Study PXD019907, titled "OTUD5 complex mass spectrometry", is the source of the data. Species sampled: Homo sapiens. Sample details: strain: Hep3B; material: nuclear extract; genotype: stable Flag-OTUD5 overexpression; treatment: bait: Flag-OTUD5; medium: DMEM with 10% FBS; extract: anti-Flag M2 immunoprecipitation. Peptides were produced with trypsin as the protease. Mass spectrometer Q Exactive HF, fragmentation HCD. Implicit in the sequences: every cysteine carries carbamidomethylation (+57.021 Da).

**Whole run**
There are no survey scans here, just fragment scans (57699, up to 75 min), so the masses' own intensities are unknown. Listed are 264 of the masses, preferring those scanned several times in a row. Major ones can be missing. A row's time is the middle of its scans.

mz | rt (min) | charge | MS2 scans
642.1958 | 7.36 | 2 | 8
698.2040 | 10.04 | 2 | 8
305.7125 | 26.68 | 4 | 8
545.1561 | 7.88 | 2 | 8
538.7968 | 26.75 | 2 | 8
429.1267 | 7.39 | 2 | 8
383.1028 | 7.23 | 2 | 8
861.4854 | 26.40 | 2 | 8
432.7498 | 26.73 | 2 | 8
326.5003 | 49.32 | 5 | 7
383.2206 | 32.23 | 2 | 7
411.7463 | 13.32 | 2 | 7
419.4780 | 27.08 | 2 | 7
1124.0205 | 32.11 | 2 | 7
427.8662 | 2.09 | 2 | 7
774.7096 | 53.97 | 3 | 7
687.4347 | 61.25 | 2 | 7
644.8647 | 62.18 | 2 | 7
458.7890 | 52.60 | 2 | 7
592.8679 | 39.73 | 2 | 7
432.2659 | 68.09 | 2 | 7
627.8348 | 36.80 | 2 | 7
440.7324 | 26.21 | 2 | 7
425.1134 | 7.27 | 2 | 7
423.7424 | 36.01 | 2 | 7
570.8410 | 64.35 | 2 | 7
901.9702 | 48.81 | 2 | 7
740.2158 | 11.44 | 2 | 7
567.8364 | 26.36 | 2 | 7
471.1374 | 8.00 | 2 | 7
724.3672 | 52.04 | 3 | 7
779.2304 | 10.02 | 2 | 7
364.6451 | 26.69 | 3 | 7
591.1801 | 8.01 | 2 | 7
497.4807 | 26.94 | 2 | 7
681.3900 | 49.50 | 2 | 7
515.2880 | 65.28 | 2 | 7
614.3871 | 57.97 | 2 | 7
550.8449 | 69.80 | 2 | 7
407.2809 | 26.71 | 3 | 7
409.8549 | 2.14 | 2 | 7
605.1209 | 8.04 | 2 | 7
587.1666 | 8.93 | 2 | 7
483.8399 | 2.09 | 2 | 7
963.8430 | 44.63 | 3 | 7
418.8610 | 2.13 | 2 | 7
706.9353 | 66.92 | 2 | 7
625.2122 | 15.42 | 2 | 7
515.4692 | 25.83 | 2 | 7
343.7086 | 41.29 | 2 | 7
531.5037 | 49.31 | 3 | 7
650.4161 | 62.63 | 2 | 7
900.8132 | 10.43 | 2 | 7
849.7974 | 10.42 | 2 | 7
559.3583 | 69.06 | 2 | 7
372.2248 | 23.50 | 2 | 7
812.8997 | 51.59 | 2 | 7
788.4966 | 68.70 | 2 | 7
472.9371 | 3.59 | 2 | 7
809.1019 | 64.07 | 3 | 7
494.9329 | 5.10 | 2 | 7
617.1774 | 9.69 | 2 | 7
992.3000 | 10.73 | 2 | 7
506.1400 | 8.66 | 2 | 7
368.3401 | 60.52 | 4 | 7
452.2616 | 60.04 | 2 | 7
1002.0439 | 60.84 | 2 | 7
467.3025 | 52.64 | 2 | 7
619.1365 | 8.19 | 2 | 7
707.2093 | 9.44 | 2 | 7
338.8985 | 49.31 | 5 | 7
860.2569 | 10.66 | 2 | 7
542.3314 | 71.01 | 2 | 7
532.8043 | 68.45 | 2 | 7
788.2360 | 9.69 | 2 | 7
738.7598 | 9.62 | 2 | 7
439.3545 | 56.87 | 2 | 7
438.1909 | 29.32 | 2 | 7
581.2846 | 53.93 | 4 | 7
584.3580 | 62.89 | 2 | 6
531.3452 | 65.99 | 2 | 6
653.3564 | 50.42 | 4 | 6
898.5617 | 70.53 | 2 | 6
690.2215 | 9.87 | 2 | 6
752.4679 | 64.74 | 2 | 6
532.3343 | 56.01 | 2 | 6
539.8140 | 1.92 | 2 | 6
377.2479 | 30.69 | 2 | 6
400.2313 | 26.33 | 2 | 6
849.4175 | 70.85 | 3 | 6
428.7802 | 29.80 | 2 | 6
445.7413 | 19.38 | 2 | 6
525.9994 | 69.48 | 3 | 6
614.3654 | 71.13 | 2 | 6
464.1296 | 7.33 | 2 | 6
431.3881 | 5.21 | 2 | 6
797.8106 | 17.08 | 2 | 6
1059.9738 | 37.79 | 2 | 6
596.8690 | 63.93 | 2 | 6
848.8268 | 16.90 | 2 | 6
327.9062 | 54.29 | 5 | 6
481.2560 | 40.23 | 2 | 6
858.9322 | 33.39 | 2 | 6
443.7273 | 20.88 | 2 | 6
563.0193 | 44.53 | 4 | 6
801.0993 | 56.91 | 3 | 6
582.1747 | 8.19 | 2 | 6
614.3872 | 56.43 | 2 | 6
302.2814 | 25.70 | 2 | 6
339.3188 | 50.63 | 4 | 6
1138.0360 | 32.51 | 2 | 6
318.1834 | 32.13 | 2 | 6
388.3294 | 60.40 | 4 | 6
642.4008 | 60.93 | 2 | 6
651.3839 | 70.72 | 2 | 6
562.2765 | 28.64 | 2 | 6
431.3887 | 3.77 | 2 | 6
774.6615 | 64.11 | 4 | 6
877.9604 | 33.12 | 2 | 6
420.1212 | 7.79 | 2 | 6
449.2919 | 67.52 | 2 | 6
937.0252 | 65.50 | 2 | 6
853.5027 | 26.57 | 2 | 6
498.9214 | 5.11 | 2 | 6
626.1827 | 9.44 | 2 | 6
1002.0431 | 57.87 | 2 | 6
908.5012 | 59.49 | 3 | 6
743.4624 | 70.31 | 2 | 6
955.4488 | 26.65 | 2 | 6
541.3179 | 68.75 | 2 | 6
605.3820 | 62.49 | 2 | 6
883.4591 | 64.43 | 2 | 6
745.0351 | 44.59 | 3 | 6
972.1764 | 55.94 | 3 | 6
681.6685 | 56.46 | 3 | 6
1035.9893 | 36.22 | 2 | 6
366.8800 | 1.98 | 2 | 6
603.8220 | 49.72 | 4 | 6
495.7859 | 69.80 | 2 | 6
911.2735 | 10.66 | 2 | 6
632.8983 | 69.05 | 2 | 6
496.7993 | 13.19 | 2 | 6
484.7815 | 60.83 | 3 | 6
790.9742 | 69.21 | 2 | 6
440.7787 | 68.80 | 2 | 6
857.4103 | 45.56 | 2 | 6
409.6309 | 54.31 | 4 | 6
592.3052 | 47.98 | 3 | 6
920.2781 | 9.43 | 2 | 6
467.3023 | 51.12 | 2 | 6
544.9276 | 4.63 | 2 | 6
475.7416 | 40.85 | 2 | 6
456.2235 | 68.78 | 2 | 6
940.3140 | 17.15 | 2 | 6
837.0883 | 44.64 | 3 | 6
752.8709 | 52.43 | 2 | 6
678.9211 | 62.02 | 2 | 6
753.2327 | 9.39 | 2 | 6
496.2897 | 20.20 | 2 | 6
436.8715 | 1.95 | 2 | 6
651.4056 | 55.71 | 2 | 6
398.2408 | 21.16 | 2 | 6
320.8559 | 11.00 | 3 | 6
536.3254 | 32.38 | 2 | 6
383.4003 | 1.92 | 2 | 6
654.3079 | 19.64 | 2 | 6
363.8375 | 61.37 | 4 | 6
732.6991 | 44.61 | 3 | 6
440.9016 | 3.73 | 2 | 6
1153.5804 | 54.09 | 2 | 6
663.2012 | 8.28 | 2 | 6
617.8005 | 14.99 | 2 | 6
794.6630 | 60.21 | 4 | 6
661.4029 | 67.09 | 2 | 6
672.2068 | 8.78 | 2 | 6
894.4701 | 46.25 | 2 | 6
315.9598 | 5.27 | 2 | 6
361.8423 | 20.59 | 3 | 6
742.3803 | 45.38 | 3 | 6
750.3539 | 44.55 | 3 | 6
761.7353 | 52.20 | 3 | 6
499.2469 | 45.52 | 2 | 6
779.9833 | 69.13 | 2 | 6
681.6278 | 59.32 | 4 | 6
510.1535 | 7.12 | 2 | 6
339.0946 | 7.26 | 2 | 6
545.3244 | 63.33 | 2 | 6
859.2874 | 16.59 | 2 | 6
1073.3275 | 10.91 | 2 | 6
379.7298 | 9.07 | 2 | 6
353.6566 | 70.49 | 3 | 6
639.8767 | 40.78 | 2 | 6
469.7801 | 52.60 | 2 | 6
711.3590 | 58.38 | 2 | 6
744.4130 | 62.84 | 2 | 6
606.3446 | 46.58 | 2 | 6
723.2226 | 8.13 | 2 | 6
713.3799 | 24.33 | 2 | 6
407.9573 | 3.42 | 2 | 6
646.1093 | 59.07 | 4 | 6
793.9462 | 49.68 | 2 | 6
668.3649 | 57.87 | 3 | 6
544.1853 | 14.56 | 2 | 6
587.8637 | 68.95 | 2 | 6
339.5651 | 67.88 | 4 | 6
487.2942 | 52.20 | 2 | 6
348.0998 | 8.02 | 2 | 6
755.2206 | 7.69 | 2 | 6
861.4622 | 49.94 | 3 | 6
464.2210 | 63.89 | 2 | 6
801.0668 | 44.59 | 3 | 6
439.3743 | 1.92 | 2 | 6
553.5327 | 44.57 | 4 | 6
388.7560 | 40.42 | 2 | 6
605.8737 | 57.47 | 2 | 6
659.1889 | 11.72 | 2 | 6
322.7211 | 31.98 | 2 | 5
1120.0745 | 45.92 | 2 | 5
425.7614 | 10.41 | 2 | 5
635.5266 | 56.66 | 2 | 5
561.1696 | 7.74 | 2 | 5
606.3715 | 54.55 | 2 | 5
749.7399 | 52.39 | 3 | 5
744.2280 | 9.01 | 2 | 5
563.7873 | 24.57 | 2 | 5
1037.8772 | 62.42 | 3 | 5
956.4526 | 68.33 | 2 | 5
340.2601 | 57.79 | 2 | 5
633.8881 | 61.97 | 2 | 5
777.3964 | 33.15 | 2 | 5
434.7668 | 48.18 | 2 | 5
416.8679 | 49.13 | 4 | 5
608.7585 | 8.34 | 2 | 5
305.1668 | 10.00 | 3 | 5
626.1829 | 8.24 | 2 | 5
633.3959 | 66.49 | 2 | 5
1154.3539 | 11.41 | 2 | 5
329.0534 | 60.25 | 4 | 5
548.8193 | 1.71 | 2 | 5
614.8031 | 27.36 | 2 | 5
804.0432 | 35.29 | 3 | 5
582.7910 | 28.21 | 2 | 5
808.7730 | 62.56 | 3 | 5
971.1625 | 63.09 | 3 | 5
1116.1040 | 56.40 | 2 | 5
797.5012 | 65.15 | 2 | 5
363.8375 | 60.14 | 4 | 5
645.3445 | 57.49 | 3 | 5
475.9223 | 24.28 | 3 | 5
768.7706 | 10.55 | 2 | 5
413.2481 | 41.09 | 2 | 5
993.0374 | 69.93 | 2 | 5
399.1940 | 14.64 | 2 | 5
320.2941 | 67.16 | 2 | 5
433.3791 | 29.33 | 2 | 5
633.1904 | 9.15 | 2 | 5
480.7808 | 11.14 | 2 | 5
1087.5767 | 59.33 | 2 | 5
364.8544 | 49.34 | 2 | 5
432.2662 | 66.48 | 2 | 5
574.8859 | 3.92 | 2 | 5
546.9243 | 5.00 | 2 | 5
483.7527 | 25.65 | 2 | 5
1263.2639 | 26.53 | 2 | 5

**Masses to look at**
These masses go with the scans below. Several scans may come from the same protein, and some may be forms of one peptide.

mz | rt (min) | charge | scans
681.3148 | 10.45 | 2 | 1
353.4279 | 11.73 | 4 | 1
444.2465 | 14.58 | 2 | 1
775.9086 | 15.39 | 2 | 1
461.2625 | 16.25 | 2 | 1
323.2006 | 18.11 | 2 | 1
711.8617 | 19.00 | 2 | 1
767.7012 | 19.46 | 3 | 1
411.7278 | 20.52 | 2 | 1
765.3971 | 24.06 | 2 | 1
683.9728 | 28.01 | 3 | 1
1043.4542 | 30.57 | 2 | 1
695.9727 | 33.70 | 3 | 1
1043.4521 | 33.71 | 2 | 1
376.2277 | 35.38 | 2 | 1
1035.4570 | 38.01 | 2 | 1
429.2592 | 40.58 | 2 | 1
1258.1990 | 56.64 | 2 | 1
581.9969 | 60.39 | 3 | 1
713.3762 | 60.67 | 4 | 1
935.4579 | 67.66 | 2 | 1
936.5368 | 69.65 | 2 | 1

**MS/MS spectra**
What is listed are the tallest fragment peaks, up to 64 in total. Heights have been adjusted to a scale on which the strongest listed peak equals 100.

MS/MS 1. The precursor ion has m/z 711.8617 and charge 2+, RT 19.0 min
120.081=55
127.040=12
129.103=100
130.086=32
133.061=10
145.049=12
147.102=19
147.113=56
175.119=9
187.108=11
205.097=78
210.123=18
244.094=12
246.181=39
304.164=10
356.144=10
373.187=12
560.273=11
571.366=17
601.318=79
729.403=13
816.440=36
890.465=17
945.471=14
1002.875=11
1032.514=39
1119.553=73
Proposed peptide: FGVSSESKPEEVK, probability 0.99
Fragment ions:
| m/z | ion |
|---|---|
| 120.081 | imm F |
| 129.103 | y1-H2O |
| 130.086 | y1-NH3 |
| 147.113 | y1 |
| 187.108 | int VS |
| 205.097 | b2 |
| 246.181 | y2 |
| 304.164 | b3 |
| 356.144 | int PEE |
| 373.187 | b4-H2O |
| 560.273 | y10 2+ |
| 601.318 | y5 |
| 729.403 | y6 |
| 816.440 | y7 |
| 945.471 | y8 |
| 1032.514 | y9 |
| 1119.553 | y10 |

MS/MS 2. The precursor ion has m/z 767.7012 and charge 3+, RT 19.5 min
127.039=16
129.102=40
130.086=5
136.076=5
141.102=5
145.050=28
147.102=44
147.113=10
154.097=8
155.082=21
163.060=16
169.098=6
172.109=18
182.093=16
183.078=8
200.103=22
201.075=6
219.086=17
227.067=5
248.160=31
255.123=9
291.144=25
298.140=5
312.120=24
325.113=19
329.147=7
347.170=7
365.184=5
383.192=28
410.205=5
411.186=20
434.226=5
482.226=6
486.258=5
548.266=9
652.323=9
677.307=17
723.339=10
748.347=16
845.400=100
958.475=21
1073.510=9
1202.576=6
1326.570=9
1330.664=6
Proposed peptide: QAEVANQETKEDLPAENGETK, probability 0.99
Fragment ions:
| m/z | ion |
|---|---|
| 129.102 | y1-H2O |
| 130.086 | y1-NH3 |
| 141.102 | int PA-CO |
| 147.113 | y1 |
| 169.098 | int PA |
| 172.109 | a2 |
| 182.093 | b2-H2O |
| 183.078 | b2-NH3 |
| 200.103 | b2 |
| 248.160 | y2 |
| 298.140 | int PAE |
| 312.120 | b3-NH3 |
| 329.147 | b3 |
| 410.205 | b4-H2O |
| 411.186 | b4-NH3 |
| 434.226 | y4 |
| 482.226 | b5-NH3 |
| 486.258 | int KEDL |
| 548.266 | y5 |
| 677.307 | y6 |
| 723.339 | b7-H2O |
| 748.347 | y7 |
| 845.400 | y8 |
| 958.475 | y9 |
| 1073.510 | y10 |
| 1326.570 | b12-NH3 |
| 1330.664 | y12 |

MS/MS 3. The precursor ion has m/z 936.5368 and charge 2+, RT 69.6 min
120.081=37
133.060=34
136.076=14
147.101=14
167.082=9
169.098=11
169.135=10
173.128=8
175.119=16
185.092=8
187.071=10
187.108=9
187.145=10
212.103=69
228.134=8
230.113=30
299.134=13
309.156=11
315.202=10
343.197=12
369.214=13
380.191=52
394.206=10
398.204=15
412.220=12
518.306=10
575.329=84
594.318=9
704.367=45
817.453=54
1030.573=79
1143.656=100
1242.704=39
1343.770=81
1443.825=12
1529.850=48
Proposed peptide: ASAISVTVLNVIEGPVFR, probability 0.99
Fragment ions:
| m/z | ion |
|---|---|
| 120.081 | imm F |
| 169.098 | int SV-H2O |
| 175.119 | y1 |
| 187.071 | int EG |
| 187.108 | int SV |
| 212.103 | b3-H2O |
| 228.134 | int LN |
| 230.113 | b3 |
| 315.202 | a4 |
| 343.197 | b4 |
| 412.220 | b5-H2O |
| 518.306 | y4 |
| 575.329 | y5 |
| 704.367 | y6 |
| 817.453 | y7 |
| 1030.573 | y9 |
| 1143.656 | y10 |
| 1242.704 | y11 |
| 1343.770 | y12 |
| 1529.850 | y14 |

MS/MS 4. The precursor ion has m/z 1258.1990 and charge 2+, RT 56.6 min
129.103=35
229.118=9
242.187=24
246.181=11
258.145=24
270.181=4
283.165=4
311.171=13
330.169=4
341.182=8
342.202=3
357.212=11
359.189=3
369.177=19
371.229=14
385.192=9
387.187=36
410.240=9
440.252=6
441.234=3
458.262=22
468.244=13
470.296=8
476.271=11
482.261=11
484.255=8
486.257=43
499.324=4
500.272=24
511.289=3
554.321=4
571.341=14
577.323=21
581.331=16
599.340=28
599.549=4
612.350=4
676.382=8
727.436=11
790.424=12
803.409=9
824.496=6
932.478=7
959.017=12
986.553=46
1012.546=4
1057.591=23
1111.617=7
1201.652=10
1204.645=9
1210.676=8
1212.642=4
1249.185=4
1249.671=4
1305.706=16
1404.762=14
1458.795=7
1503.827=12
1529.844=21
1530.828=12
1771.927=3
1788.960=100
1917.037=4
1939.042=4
Proposed peptide: VETGVLKPGMVVTFAPVNVTTEVK, probability 0.99
Fragment ions:
| m/z | ion |
|---|---|
| 129.103 | y1-H2O |
| 229.118 | b2 |
| 242.187 | int LK |
| 246.181 | y2 |
| 258.145 | int TGV |
| 270.181 | int GVL |
| 311.171 | int PVN |
| 330.169 | b3 |
| 357.212 | y3-H2O |
| 369.177 | b4-H2O |
| 371.229 | int TGVL |
| 385.192 | int PGMV |
| 387.187 | b4 |
| 410.240 | int PVNV |
| 458.262 | y4-H2O |
| 468.244 | b5-H2O |
| 476.271 | y4 |
| 484.255 | int PGMVV |
| 486.257 | b5 |
| 511.289 | int PVNVT |
| 571.341 | a6 |
| 577.323 | y5 |
| 581.331 | b6-H2O |
| 599.340 | b6 |
| 676.382 | y6 |
| 727.436 | b7 |
| 790.424 | y7 |
| 824.496 | b8 |
| 959.017 | y18 2+ |
| 986.553 | y9 |
| 1012.546 | b10 |
| 1057.591 | y10 |
| 1111.617 | b11 |
| 1204.645 | y11 |
| 1210.676 | b12 |
| 1249.185 | parent-H2O 2+ |
| 1249.671 | parent-NH3 2+ |
| 1305.706 | y12 |
| 1404.762 | y13 |
| 1458.795 | b14 |
| 1503.827 | y14 |
| 1529.844 | b15 |
| 1771.927 | y17-NH3 |
| 1788.960 | y17 |
| 1917.037 | y18 |
| 1939.042 | b19 |

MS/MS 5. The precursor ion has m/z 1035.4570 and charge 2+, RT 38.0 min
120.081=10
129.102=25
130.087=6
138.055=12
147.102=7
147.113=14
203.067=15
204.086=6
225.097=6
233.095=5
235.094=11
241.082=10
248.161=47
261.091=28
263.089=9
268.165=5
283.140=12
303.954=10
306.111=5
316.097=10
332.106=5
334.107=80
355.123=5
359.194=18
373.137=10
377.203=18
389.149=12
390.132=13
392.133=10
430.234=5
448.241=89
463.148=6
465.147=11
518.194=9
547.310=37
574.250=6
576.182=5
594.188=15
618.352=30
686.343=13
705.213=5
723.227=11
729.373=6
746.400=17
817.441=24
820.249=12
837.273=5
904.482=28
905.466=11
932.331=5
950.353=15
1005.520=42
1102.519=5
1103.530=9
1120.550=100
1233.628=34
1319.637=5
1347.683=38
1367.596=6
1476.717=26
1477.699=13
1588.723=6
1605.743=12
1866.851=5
Proposed peptide: SDMMEENIDTSAQAVAETK, probability 0.99
Fragment ions:
| m/z | ion |
|---|---|
| 129.102 | y1-H2O |
| 130.087 | y1-NH3 |
| 147.113 | y1 |
| 203.067 | b2 |
| 233.095 | int ME-CO |
| 235.094 | int MM-CO |
| 248.161 | y2 |
| 261.091 | int ME |
| 263.089 | int MM |
| 306.111 | a3 |
| 316.097 | b3-H2O |
| 334.107 | b3 |
| 355.123 | int EEN-H2O |
| 359.194 | y3-H2O |
| 373.137 | int EEN |
| 377.203 | y3 |
| 390.132 | int MEE |
| 392.133 | int MME |
| 430.234 | y4-H2O |
| 448.241 | y4 |
| 465.147 | b4 |
| 547.310 | y5 |
| 576.182 | b5-H2O |
| 594.188 | b5 |
| 618.352 | y6 |
| 705.213 | b6-H2O |
| 723.227 | b6 |
| 729.373 | y7-NH3 |
| 746.400 | y7 |
| 817.441 | y8 |
| 820.249 | b7-NH3 |
| 837.273 | b7 |
| 904.482 | y9 |
| 950.353 | b8 |
| 1005.520 | y10 |
| 1103.530 | y11-NH3 |
| 1120.550 | y11 |
| 1233.628 | y12 |
| 1347.683 | y13 |
| 1476.717 | y14 |
| 1588.723 | y15-NH3 |
| 1605.743 | y15 |

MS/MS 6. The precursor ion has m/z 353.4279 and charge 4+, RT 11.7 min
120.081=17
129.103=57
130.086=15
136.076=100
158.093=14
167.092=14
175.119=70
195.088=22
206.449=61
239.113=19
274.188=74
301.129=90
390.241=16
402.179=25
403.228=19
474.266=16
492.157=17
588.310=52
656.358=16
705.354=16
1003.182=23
Proposed peptide: YHTINGHNAEVR, probability 0.99
Fragment ions:
| m/z | ion |
|---|---|
| 136.076 | imm Y |
| 158.093 | y1-NH3 |
| 167.092 | int GH-CO |
| 175.119 | y1 |
| 195.088 | int GH |
| 239.113 | int HT |
| 274.188 | y2 |
| 301.129 | b2 |
| 402.179 | b3 |
| 403.228 | y3 |
| 474.266 | y4 |
| 588.310 | y5 |

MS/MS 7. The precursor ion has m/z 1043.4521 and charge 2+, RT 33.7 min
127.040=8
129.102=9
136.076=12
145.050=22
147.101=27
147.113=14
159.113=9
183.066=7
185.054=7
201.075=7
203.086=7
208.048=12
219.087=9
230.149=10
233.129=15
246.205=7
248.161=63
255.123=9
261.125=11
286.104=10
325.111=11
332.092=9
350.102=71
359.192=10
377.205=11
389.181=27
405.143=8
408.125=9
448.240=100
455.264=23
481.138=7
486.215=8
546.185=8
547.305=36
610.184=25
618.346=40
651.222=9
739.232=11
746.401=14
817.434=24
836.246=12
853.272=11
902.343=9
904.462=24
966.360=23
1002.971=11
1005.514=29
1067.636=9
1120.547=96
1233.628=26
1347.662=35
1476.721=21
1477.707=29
Compared with scan 5, the neutral mass is about 15.99 Da heavier. Shared peaks include scan 5's y7, y8, y9, y10, y11, y12, y13 and y14. Shifted by that mass: scan 5's b3 to 350.102, b4 to 481.138, b5 to 610.184, b6 to 739.232, b7 to 853.272.
Proposed peptide: SDM(ox)MEENIDTSAQAVAETK, probability 0.99
Fragment ions:
| m/z | ion |
|---|---|
| 129.102 | y1-H2O |
| 147.113 | y1 |
| 185.054 | b2-H2O |
| 230.149 | y2-H2O |
| 248.161 | y2 |
| 286.104 | b3-CH4SO |
| 332.092 | b3-H2O |
| 350.102 | b3 |
| 359.192 | y3-H2O |
| 377.205 | y3 |
| 408.125 | int M(ox)ME |
| 448.240 | y4 |
| 481.138 | b4 |
| 546.185 | b5-CH4SO |
| 547.305 | y5 |
| 610.184 | b5 |
| 618.346 | y6 |
| 739.232 | b6 |
| 746.401 | y7 |
| 817.434 | y8 |
| 836.246 | b7-NH3 |
| 853.272 | b7 |
| 904.462 | y9 |
| 966.360 | b8 |
| 1005.514 | y10 |
| 1120.547 | y11 |
| 1233.628 | y12 |
| 1347.662 | y13 |
| 1476.721 | y14 |

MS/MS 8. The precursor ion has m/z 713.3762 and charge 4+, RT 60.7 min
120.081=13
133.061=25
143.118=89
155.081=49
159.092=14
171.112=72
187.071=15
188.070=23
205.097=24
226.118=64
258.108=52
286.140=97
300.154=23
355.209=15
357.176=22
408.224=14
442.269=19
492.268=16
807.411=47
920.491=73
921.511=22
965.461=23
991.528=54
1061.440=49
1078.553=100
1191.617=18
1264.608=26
Proposed peptide: no reliable match

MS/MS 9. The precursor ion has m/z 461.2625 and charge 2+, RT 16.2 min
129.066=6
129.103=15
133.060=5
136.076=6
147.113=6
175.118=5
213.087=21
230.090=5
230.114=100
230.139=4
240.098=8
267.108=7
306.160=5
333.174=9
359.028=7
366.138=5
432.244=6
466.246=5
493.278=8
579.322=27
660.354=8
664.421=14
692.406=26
Proposed peptide: QTLKEFR, probability 0.80
Fragment ions:
| m/z | ion |
|---|---|
| 175.118 | y1 |
| 213.087 | b2-NH3 |
| 230.114 | b2 |
| 579.322 | y4 |
| 692.406 | y5 |

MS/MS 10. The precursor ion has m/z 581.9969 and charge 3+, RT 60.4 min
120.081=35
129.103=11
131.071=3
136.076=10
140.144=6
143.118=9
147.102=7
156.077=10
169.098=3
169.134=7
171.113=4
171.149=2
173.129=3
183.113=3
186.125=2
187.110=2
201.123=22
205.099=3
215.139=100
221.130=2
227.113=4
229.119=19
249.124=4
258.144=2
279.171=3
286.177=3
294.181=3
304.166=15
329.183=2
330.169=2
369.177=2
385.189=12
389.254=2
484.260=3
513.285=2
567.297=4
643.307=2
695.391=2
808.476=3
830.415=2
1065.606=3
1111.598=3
Against scan 4, this peptide measures about 771.41 Da lighter. Recurring here: that scan's b2 and b3. Shifted by that mass: that scan's y9 to 215.139 (y2 here), y10 to 286.177 (y3 here).
Proposed peptide: VETGVLKPGMVVTFAPV, probability 0.75
Fragment ions:
| m/z | ion |
|---|---|
| 120.081 | imm F |
| 169.098 | int AP |
| 201.123 | a2 |
| 215.139 | y2 |
| 221.130 | int TF-CO |
| 229.119 | b2 |
| 249.124 | int TF |
| 258.144 | int TGV |
| 286.177 | y3 |
| 330.169 | b3 |
| 369.177 | b4-H2O |
| 385.189 | int PGMV |
| 484.260 | int PGMVV |

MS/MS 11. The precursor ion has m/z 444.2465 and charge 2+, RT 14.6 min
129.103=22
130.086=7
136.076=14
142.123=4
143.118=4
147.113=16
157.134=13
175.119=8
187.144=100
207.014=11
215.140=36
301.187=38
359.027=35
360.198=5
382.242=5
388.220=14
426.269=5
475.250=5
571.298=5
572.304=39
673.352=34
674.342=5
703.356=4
Proposed peptide: TLTPSSPGK, probability 0.99
Fragment ions:
| m/z | ion |
|---|---|
| 129.103 | y1-H2O |
| 130.086 | y1-NH3 |
| 147.113 | y1 |
| 187.144 | a2 |
| 215.140 | b2 |
| 301.187 | y3 |
| 388.220 | y4 |
| 475.250 | y5 |
| 572.304 | y6 |
| 673.352 | y7 |

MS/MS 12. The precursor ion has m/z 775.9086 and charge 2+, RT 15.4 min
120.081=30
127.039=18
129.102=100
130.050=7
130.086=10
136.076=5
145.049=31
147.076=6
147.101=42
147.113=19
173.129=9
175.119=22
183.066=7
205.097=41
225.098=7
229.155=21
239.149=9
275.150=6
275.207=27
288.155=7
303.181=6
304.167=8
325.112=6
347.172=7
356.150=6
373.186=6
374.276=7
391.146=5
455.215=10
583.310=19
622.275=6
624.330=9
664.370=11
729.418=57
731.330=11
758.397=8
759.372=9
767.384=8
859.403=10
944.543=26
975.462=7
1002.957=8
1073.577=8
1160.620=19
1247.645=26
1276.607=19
Compared with scan 1, the neutral mass is about 128.09 Da heavier. The peaks in common include that scan's b2, b3 and y1. Shifted by that mass: that scan's y2 to 374.276 (y3 here), y5 to 729.418 (y6 here), y7 to 944.543 (y8 here), y8 to 1073.577 (y9 here), y9 to 1160.620 (y10 here).
Proposed peptide: FGVSSESKPEEVKK, probability 0.99
Fragment ions:
| m/z | ion |
|---|---|
| 120.081 | imm F |
| 129.102 | y1-H2O |
| 130.086 | y1-NH3 |
| 147.113 | y1 |
| 205.097 | b2 |
| 275.207 | y2 |
| 304.167 | b3 |
| 373.186 | b4-H2O |
| 374.276 | y3 |
| 391.146 | int SSES |
| 455.215 | int PEEV |
| 583.310 | int PEEVK |
| 624.330 | y11 2+ |
| 729.418 | y6 |
| 767.384 | parent-NH3 2+ |
| 944.543 | y8 |
| 1073.577 | y9 |
| 1160.620 | y10 |
| 1247.645 | y11 |
| 1276.607 | b12 |

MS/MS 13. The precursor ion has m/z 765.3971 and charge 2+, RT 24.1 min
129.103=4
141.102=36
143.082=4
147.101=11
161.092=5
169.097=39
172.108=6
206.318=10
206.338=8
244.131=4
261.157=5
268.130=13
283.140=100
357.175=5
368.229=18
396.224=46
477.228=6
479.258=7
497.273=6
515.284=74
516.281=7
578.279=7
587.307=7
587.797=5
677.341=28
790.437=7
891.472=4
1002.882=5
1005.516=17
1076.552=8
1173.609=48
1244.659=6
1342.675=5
Proposed peptide: STPAPANTIVTSENK, probability 0.99
Fragment ions:
| m/z | ion |
|---|---|
| 129.103 | y1-H2O |
| 161.092 | a2 |
| 244.131 | y2-NH3 |
| 261.157 | y2 |
| 268.130 | b3-H2O |
| 283.140 | int PAN |
| 357.175 | b4 |
| 477.228 | y4 |
| 497.273 | int PANTI |
| 578.279 | y5 |
| 587.307 | y11 2+ |
| 677.341 | y6 |
| 790.437 | y7 |
| 891.472 | y8 |
| 1005.516 | y9 |
| 1076.552 | y10 |
| 1173.609 | y11 |
| 1244.659 | y12 |

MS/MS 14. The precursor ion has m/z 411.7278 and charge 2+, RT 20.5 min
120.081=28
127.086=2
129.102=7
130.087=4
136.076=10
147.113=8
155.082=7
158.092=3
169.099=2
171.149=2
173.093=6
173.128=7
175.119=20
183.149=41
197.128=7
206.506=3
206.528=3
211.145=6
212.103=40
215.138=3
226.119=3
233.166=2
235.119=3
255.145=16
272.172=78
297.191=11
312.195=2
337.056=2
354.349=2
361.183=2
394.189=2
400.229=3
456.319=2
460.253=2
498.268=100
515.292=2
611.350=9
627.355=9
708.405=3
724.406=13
Proposed peptide: GGPLPEPR, probability 0.98
Fragment ions:
| m/z | ion |
|---|---|
| 127.086 | int GP-CO |
| 155.082 | int GP |
| 158.092 | y1-NH3 |
| 175.119 | y1 |
| 183.149 | int PL-CO |
| 211.145 | int PL |
| 212.103 | b3 |
| 255.145 | y2-NH3 |
| 272.172 | y2 |
| 498.268 | y4 |
| 611.350 | y5 |
| 708.405 | y6 |

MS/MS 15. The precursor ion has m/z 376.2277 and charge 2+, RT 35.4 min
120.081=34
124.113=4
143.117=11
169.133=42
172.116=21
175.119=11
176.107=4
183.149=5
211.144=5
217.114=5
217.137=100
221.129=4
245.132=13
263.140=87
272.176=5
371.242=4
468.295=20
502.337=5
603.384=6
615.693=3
Proposed peptide: SPVPVPR, probability 0.75
Fragment ions:
| m/z | ion |
|---|---|
| 175.119 | y1 |
| 272.176 | y2 |
| 371.242 | y3 |
| 468.295 | y4 |

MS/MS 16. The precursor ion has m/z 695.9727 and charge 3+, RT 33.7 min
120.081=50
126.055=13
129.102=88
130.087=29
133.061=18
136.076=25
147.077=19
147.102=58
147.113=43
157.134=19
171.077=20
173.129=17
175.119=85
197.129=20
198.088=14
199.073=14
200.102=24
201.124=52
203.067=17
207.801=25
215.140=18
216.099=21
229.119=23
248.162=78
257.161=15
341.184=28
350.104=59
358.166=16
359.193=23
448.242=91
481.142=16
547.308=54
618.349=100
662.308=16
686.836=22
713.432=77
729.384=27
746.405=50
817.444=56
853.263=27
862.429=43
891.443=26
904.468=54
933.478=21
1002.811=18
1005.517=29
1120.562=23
The same neutral mass as scan 7, at another charge and at about the same time. Recurring here: that scan's y4, y5, y6, y7, y8, y9, y10 and y11.
Proposed peptide: SDM(ox)MEENIDTSAQAVAETK, probability 0.90; SDMM(ox)EENIDTSAQAVAETK, probability 0.05
The peaks do not settle the modification site.
Fragment ions, assuming the first:
| m/z | ion |
|---|---|
| 129.102 | y1-H2O |
| 130.087 | y1-NH3 |
| 147.113 | y1 |
| 200.102 | int AQ |
| 201.124 | int ID-CO |
| 203.067 | b2 |
| 229.119 | int ID |
| 248.162 | y2 |
| 350.104 | b3 |
| 359.193 | y3-H2O |
| 448.242 | y4 |
| 481.142 | b4 |
| 547.308 | y5 |
| 618.349 | y6 |
| 729.384 | y7-NH3 |
| 746.405 | y7 |
| 817.444 | y8 |
| 853.263 | b7 |
| 904.468 | y9 |
| 1005.517 | y10 |
| 1120.562 | y11 |

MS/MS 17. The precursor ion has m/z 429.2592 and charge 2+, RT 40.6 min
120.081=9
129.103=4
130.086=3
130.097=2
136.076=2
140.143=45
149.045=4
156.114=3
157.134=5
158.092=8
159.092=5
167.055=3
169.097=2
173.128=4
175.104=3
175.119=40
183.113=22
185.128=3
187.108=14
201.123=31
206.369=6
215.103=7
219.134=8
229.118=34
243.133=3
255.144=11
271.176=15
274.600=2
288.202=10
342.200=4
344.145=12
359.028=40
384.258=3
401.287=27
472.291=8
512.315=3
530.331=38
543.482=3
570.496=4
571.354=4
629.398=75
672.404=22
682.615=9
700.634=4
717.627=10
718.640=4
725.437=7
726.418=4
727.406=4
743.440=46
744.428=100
Proposed peptide: IDVEILR, probability 0.99
Fragment ions:
| m/z | ion |
|---|---|
| 158.092 | y1-NH3 |
| 175.119 | y1 |
| 187.108 | int DV-CO |
| 201.123 | a2 |
| 215.103 | int DV |
| 229.118 | b2 |
| 243.133 | int EI |
| 271.176 | y2-NH3 |
| 288.202 | y2 |
| 342.200 | int VEI |
| 344.145 | int DVE |
| 384.258 | y3-NH3 |
| 401.287 | y3 |
| 512.315 | y4-H2O |
| 530.331 | y4 |
| 629.398 | y5 |
| 726.418 | y6-H2O |
| 727.406 | y6-NH3 |
| 744.428 | y6 |

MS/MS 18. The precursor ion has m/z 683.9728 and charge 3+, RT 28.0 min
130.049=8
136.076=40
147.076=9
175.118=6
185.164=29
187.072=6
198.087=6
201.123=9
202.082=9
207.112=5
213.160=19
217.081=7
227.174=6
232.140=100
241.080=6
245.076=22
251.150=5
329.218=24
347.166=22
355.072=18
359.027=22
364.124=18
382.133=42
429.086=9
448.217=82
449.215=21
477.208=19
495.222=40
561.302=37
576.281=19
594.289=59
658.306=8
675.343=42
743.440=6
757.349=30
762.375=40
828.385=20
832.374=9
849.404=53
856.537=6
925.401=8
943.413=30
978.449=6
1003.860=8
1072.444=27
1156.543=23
Proposed peptide: EDHLVYADEESSNITDGR, probability 0.99
Fragment ions:
| m/z | ion |
|---|---|
| 136.076 | imm Y |
| 175.118 | y1 |
| 185.164 | int LV-CO |
| 187.072 | int AD |
| 202.082 | int SN |
| 213.160 | int LV |
| 217.081 | a2 |
| 232.140 | y2 |
| 245.076 | b2 |
| 251.150 | int HL |
| 347.166 | y3 |
| 364.124 | b3-H2O |
| 382.133 | b3 |
| 448.217 | y4 |
| 477.208 | b4-H2O |
| 495.222 | b4 |
| 561.302 | y5 |
| 576.281 | b5-H2O |
| 594.289 | b5 |
| 658.306 | y6-NH3 |
| 675.343 | y6 |
| 757.349 | b6 |
| 762.375 | y7 |
| 828.385 | b7 |
| 832.374 | y8-NH3 |
| 849.404 | y8 |
| 925.401 | b8-H2O |
| 943.413 | b8 |
| 978.449 | y9 |
| 1072.444 | b9 |

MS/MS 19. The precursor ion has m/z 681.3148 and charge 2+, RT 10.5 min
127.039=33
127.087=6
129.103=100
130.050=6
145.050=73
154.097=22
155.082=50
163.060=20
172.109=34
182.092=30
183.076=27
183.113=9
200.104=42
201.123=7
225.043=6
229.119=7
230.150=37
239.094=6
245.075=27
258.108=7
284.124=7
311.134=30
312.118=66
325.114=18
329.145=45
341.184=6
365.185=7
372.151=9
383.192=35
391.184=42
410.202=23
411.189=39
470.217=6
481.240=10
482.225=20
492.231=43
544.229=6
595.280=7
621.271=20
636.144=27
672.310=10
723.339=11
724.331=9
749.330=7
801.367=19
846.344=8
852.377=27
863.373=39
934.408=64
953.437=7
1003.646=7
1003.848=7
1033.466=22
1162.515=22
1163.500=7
Proposed peptide: QAEVANQETKED, probability 0.99
Fragment ions:
| m/z | ion |
|---|---|
| 172.109 | a2 |
| 182.092 | b2-H2O |
| 183.076 | b2-NH3 |
| 200.104 | b2 |
| 201.123 | int EV-CO |
| 229.119 | int EV |
| 230.150 | int TK |
| 245.075 | y2-H2O |
| 258.108 | int QE |
| 311.134 | b3-H2O |
| 312.118 | b3-NH3 |
| 329.145 | b3 |
| 372.151 | int NQE |
| 391.184 | y3 |
| 410.202 | b4-H2O |
| 411.189 | b4-NH3 |
| 481.240 | b5-H2O |
| 482.225 | b5-NH3 |
| 492.231 | y4 |
| 595.280 | b6-H2O |
| 621.271 | y5 |
| 672.310 | parent-H2O 2+ |
| 723.339 | b7-H2O |
| 724.331 | b7-NH3 |
| 749.330 | y6 |
| 846.344 | y7-NH3 |
| 852.377 | b8-H2O |
| 863.373 | y7 |
| 934.408 | y8 |
| 953.437 | b9-H2O |
| 1033.466 | y9 |
| 1162.515 | y10 |

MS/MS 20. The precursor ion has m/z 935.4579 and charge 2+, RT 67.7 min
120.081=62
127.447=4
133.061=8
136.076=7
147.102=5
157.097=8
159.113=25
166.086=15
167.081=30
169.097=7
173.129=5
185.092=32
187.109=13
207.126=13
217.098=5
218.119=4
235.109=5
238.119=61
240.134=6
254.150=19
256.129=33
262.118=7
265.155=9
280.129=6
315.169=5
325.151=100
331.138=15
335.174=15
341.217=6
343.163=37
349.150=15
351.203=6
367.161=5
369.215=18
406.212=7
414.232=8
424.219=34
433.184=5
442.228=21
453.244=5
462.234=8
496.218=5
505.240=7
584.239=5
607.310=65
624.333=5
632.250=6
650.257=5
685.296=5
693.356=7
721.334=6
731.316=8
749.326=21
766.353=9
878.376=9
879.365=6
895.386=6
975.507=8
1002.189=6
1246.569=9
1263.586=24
Proposed peptide: GGFSFGNVEPASLPSASVF, probability 0.90
Fragment ions:
| m/z | ion |
|---|---|
| 120.081 | imm F |
| 166.086 | y1 |
| 238.119 | int PAS-H2O |
| 256.129 | int PAS |
| 262.118 | b3 |
| 265.155 | y2 |
| 325.151 | int NVE-H2O |
| 331.138 | b4-H2O |
| 343.163 | int NVE |
| 349.150 | b4 |
| 369.215 | int PASL |
| 442.228 | int PSASV |
| 496.218 | b5 |
| 607.310 | y6 |
| 650.257 | b7-NH3 |
| 749.326 | b8-NH3 |
| 766.353 | b8 |
| 878.376 | b9-NH3 |
| 895.386 | b9 |
| 975.507 | y10 |
| 1246.569 | b13-NH3 |
| 1263.586 | b13 |

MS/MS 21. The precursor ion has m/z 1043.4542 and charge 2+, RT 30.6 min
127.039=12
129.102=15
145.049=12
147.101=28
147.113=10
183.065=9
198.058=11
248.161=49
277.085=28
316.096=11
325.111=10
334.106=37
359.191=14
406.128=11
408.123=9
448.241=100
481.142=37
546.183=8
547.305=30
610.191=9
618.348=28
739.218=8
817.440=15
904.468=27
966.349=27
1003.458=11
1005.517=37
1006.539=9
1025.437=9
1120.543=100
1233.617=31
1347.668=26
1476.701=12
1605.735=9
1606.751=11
The same neutral mass as scan 16, in a different charge state, but 3 min earlier. A modification may sit on another residue here, which would move the fragments between the two sites. Shared peaks include that scan's y2, y4, y5, y6, y8, y9, y10 and y11.
Proposed peptide: SDMM(ox)EENIDTSAQAVAETK, probability 0.98
Fragment ions:
| m/z | ion |
|---|---|
| 129.102 | y1-H2O |
| 147.113 | y1 |
| 248.161 | y2 |
| 277.085 | int M(ox)E |
| 316.096 | b3-H2O |
| 334.106 | b3 |
| 359.191 | y3-H2O |
| 406.128 | int M(ox)EE |
| 408.123 | int MM(ox)E |
| 448.241 | y4 |
| 481.142 | b4 |
| 546.183 | b5-CH4SO |
| 547.305 | y5 |
| 610.191 | b5 |
| 618.348 | y6 |
| 739.218 | b6 |
| 817.440 | y8 |
| 904.468 | y9 |
| 966.349 | b8 |
| 1005.517 | y10 |
| 1120.543 | y11 |
| 1233.617 | y12 |
| 1347.668 | y13 |
| 1476.701 | y14 |
| 1605.735 | y15 |
| 1606.751 | y15 13C |

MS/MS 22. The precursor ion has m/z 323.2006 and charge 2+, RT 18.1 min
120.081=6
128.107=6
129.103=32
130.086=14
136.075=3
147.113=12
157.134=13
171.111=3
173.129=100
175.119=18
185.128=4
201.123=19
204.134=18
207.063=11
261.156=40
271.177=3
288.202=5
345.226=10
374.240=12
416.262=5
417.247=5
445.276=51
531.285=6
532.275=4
Proposed peptide: SLALGGK, probability 0.98
Fragment ions:
| m/z | ion |
|---|---|
| 129.103 | y1-H2O |
| 130.086 | y1-NH3 |
| 147.113 | y1 |
| 157.134 | int LA-CO |
| 171.111 | int LG |
| 173.129 | a2 |
| 185.128 | int LA |
| 201.123 | b2 |
| 204.134 | y2 |
| 261.156 | y3 |
| 374.240 | y4 |
| 445.276 | y5 |

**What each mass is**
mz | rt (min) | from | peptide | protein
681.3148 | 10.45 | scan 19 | QAEVANQETKED | HMGN1
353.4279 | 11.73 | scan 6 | YHTINGHNAEVR | HNRNPA2B1
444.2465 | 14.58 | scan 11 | TLTPSSPGK | PYCR2
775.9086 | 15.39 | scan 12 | FGVSSESKPEEVKK | NUP153
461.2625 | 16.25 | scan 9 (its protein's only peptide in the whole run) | QTLKEFR (uncertain) | ZNF292, if the peptide is right (rests on one peptide)
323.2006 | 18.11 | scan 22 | SLALGGK | PYCR2
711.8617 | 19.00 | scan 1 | FGVSSESKPEEVK | NUP153
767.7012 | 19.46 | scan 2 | QAEVANQETKEDLPAENGETK | HMGN1
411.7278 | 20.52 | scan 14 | GGPLPEPR | CSTF2
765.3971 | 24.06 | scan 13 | STPAPANTIVTSENK | NUP153
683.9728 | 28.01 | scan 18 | EDHLVYADEESSNITDGR | NUP153
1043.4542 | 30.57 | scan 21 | SDMM(ox)EENIDTSAQAVAETK | HMGN5
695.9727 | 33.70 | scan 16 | SDM(ox)MEENIDTSAQAVAETK (site uncertain) | HMGN5
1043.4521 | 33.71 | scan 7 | SDM(ox)MEENIDTSAQAVAETK | HMGN5
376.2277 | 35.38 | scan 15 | SPVPVPR (uncertain) | RALY, if the peptide is right
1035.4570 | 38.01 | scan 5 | SDMMEENIDTSAQAVAETK | HMGN5
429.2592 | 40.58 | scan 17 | IDVEILR | DSC1, a contaminant
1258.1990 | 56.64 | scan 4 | VETGVLKPGMVVTFAPVNVTTEVK | EEF1A1 (or a close relative)
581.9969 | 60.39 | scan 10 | VETGVLKPGMVVTFAPV (uncertain) | EEF1A1 (or a close relative), if the peptide is right
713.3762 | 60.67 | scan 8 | unknown | -
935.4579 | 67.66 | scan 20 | GGFSFGNVEPASLPSASVF | NUP153
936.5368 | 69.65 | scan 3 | ASAISVTVLNVIEGPVFR | DSG1, a contaminant

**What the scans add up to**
- Scans 1, 12, 13, 18 and 20: 5 peptides of Nuclear pore complex protein Nup153 (NUP153, P49790). These scans cover residues 83-100, 961-974, 1031-1045 and 1080-1098 of its 1475 residues.
- Scans 2 and 19: 2 peptides of Non-histone chromosomal protein HMG-14 (HMGN1, P05114). These scans cover residues 62-82 of its 100 residues.
- Scans 11 and 22: 2 peptides of Pyrroline-5-carboxylate reductase 2 (PYCR2, Q96C36). These scans cover residues 299-307 and 312-318 of its 320 residues.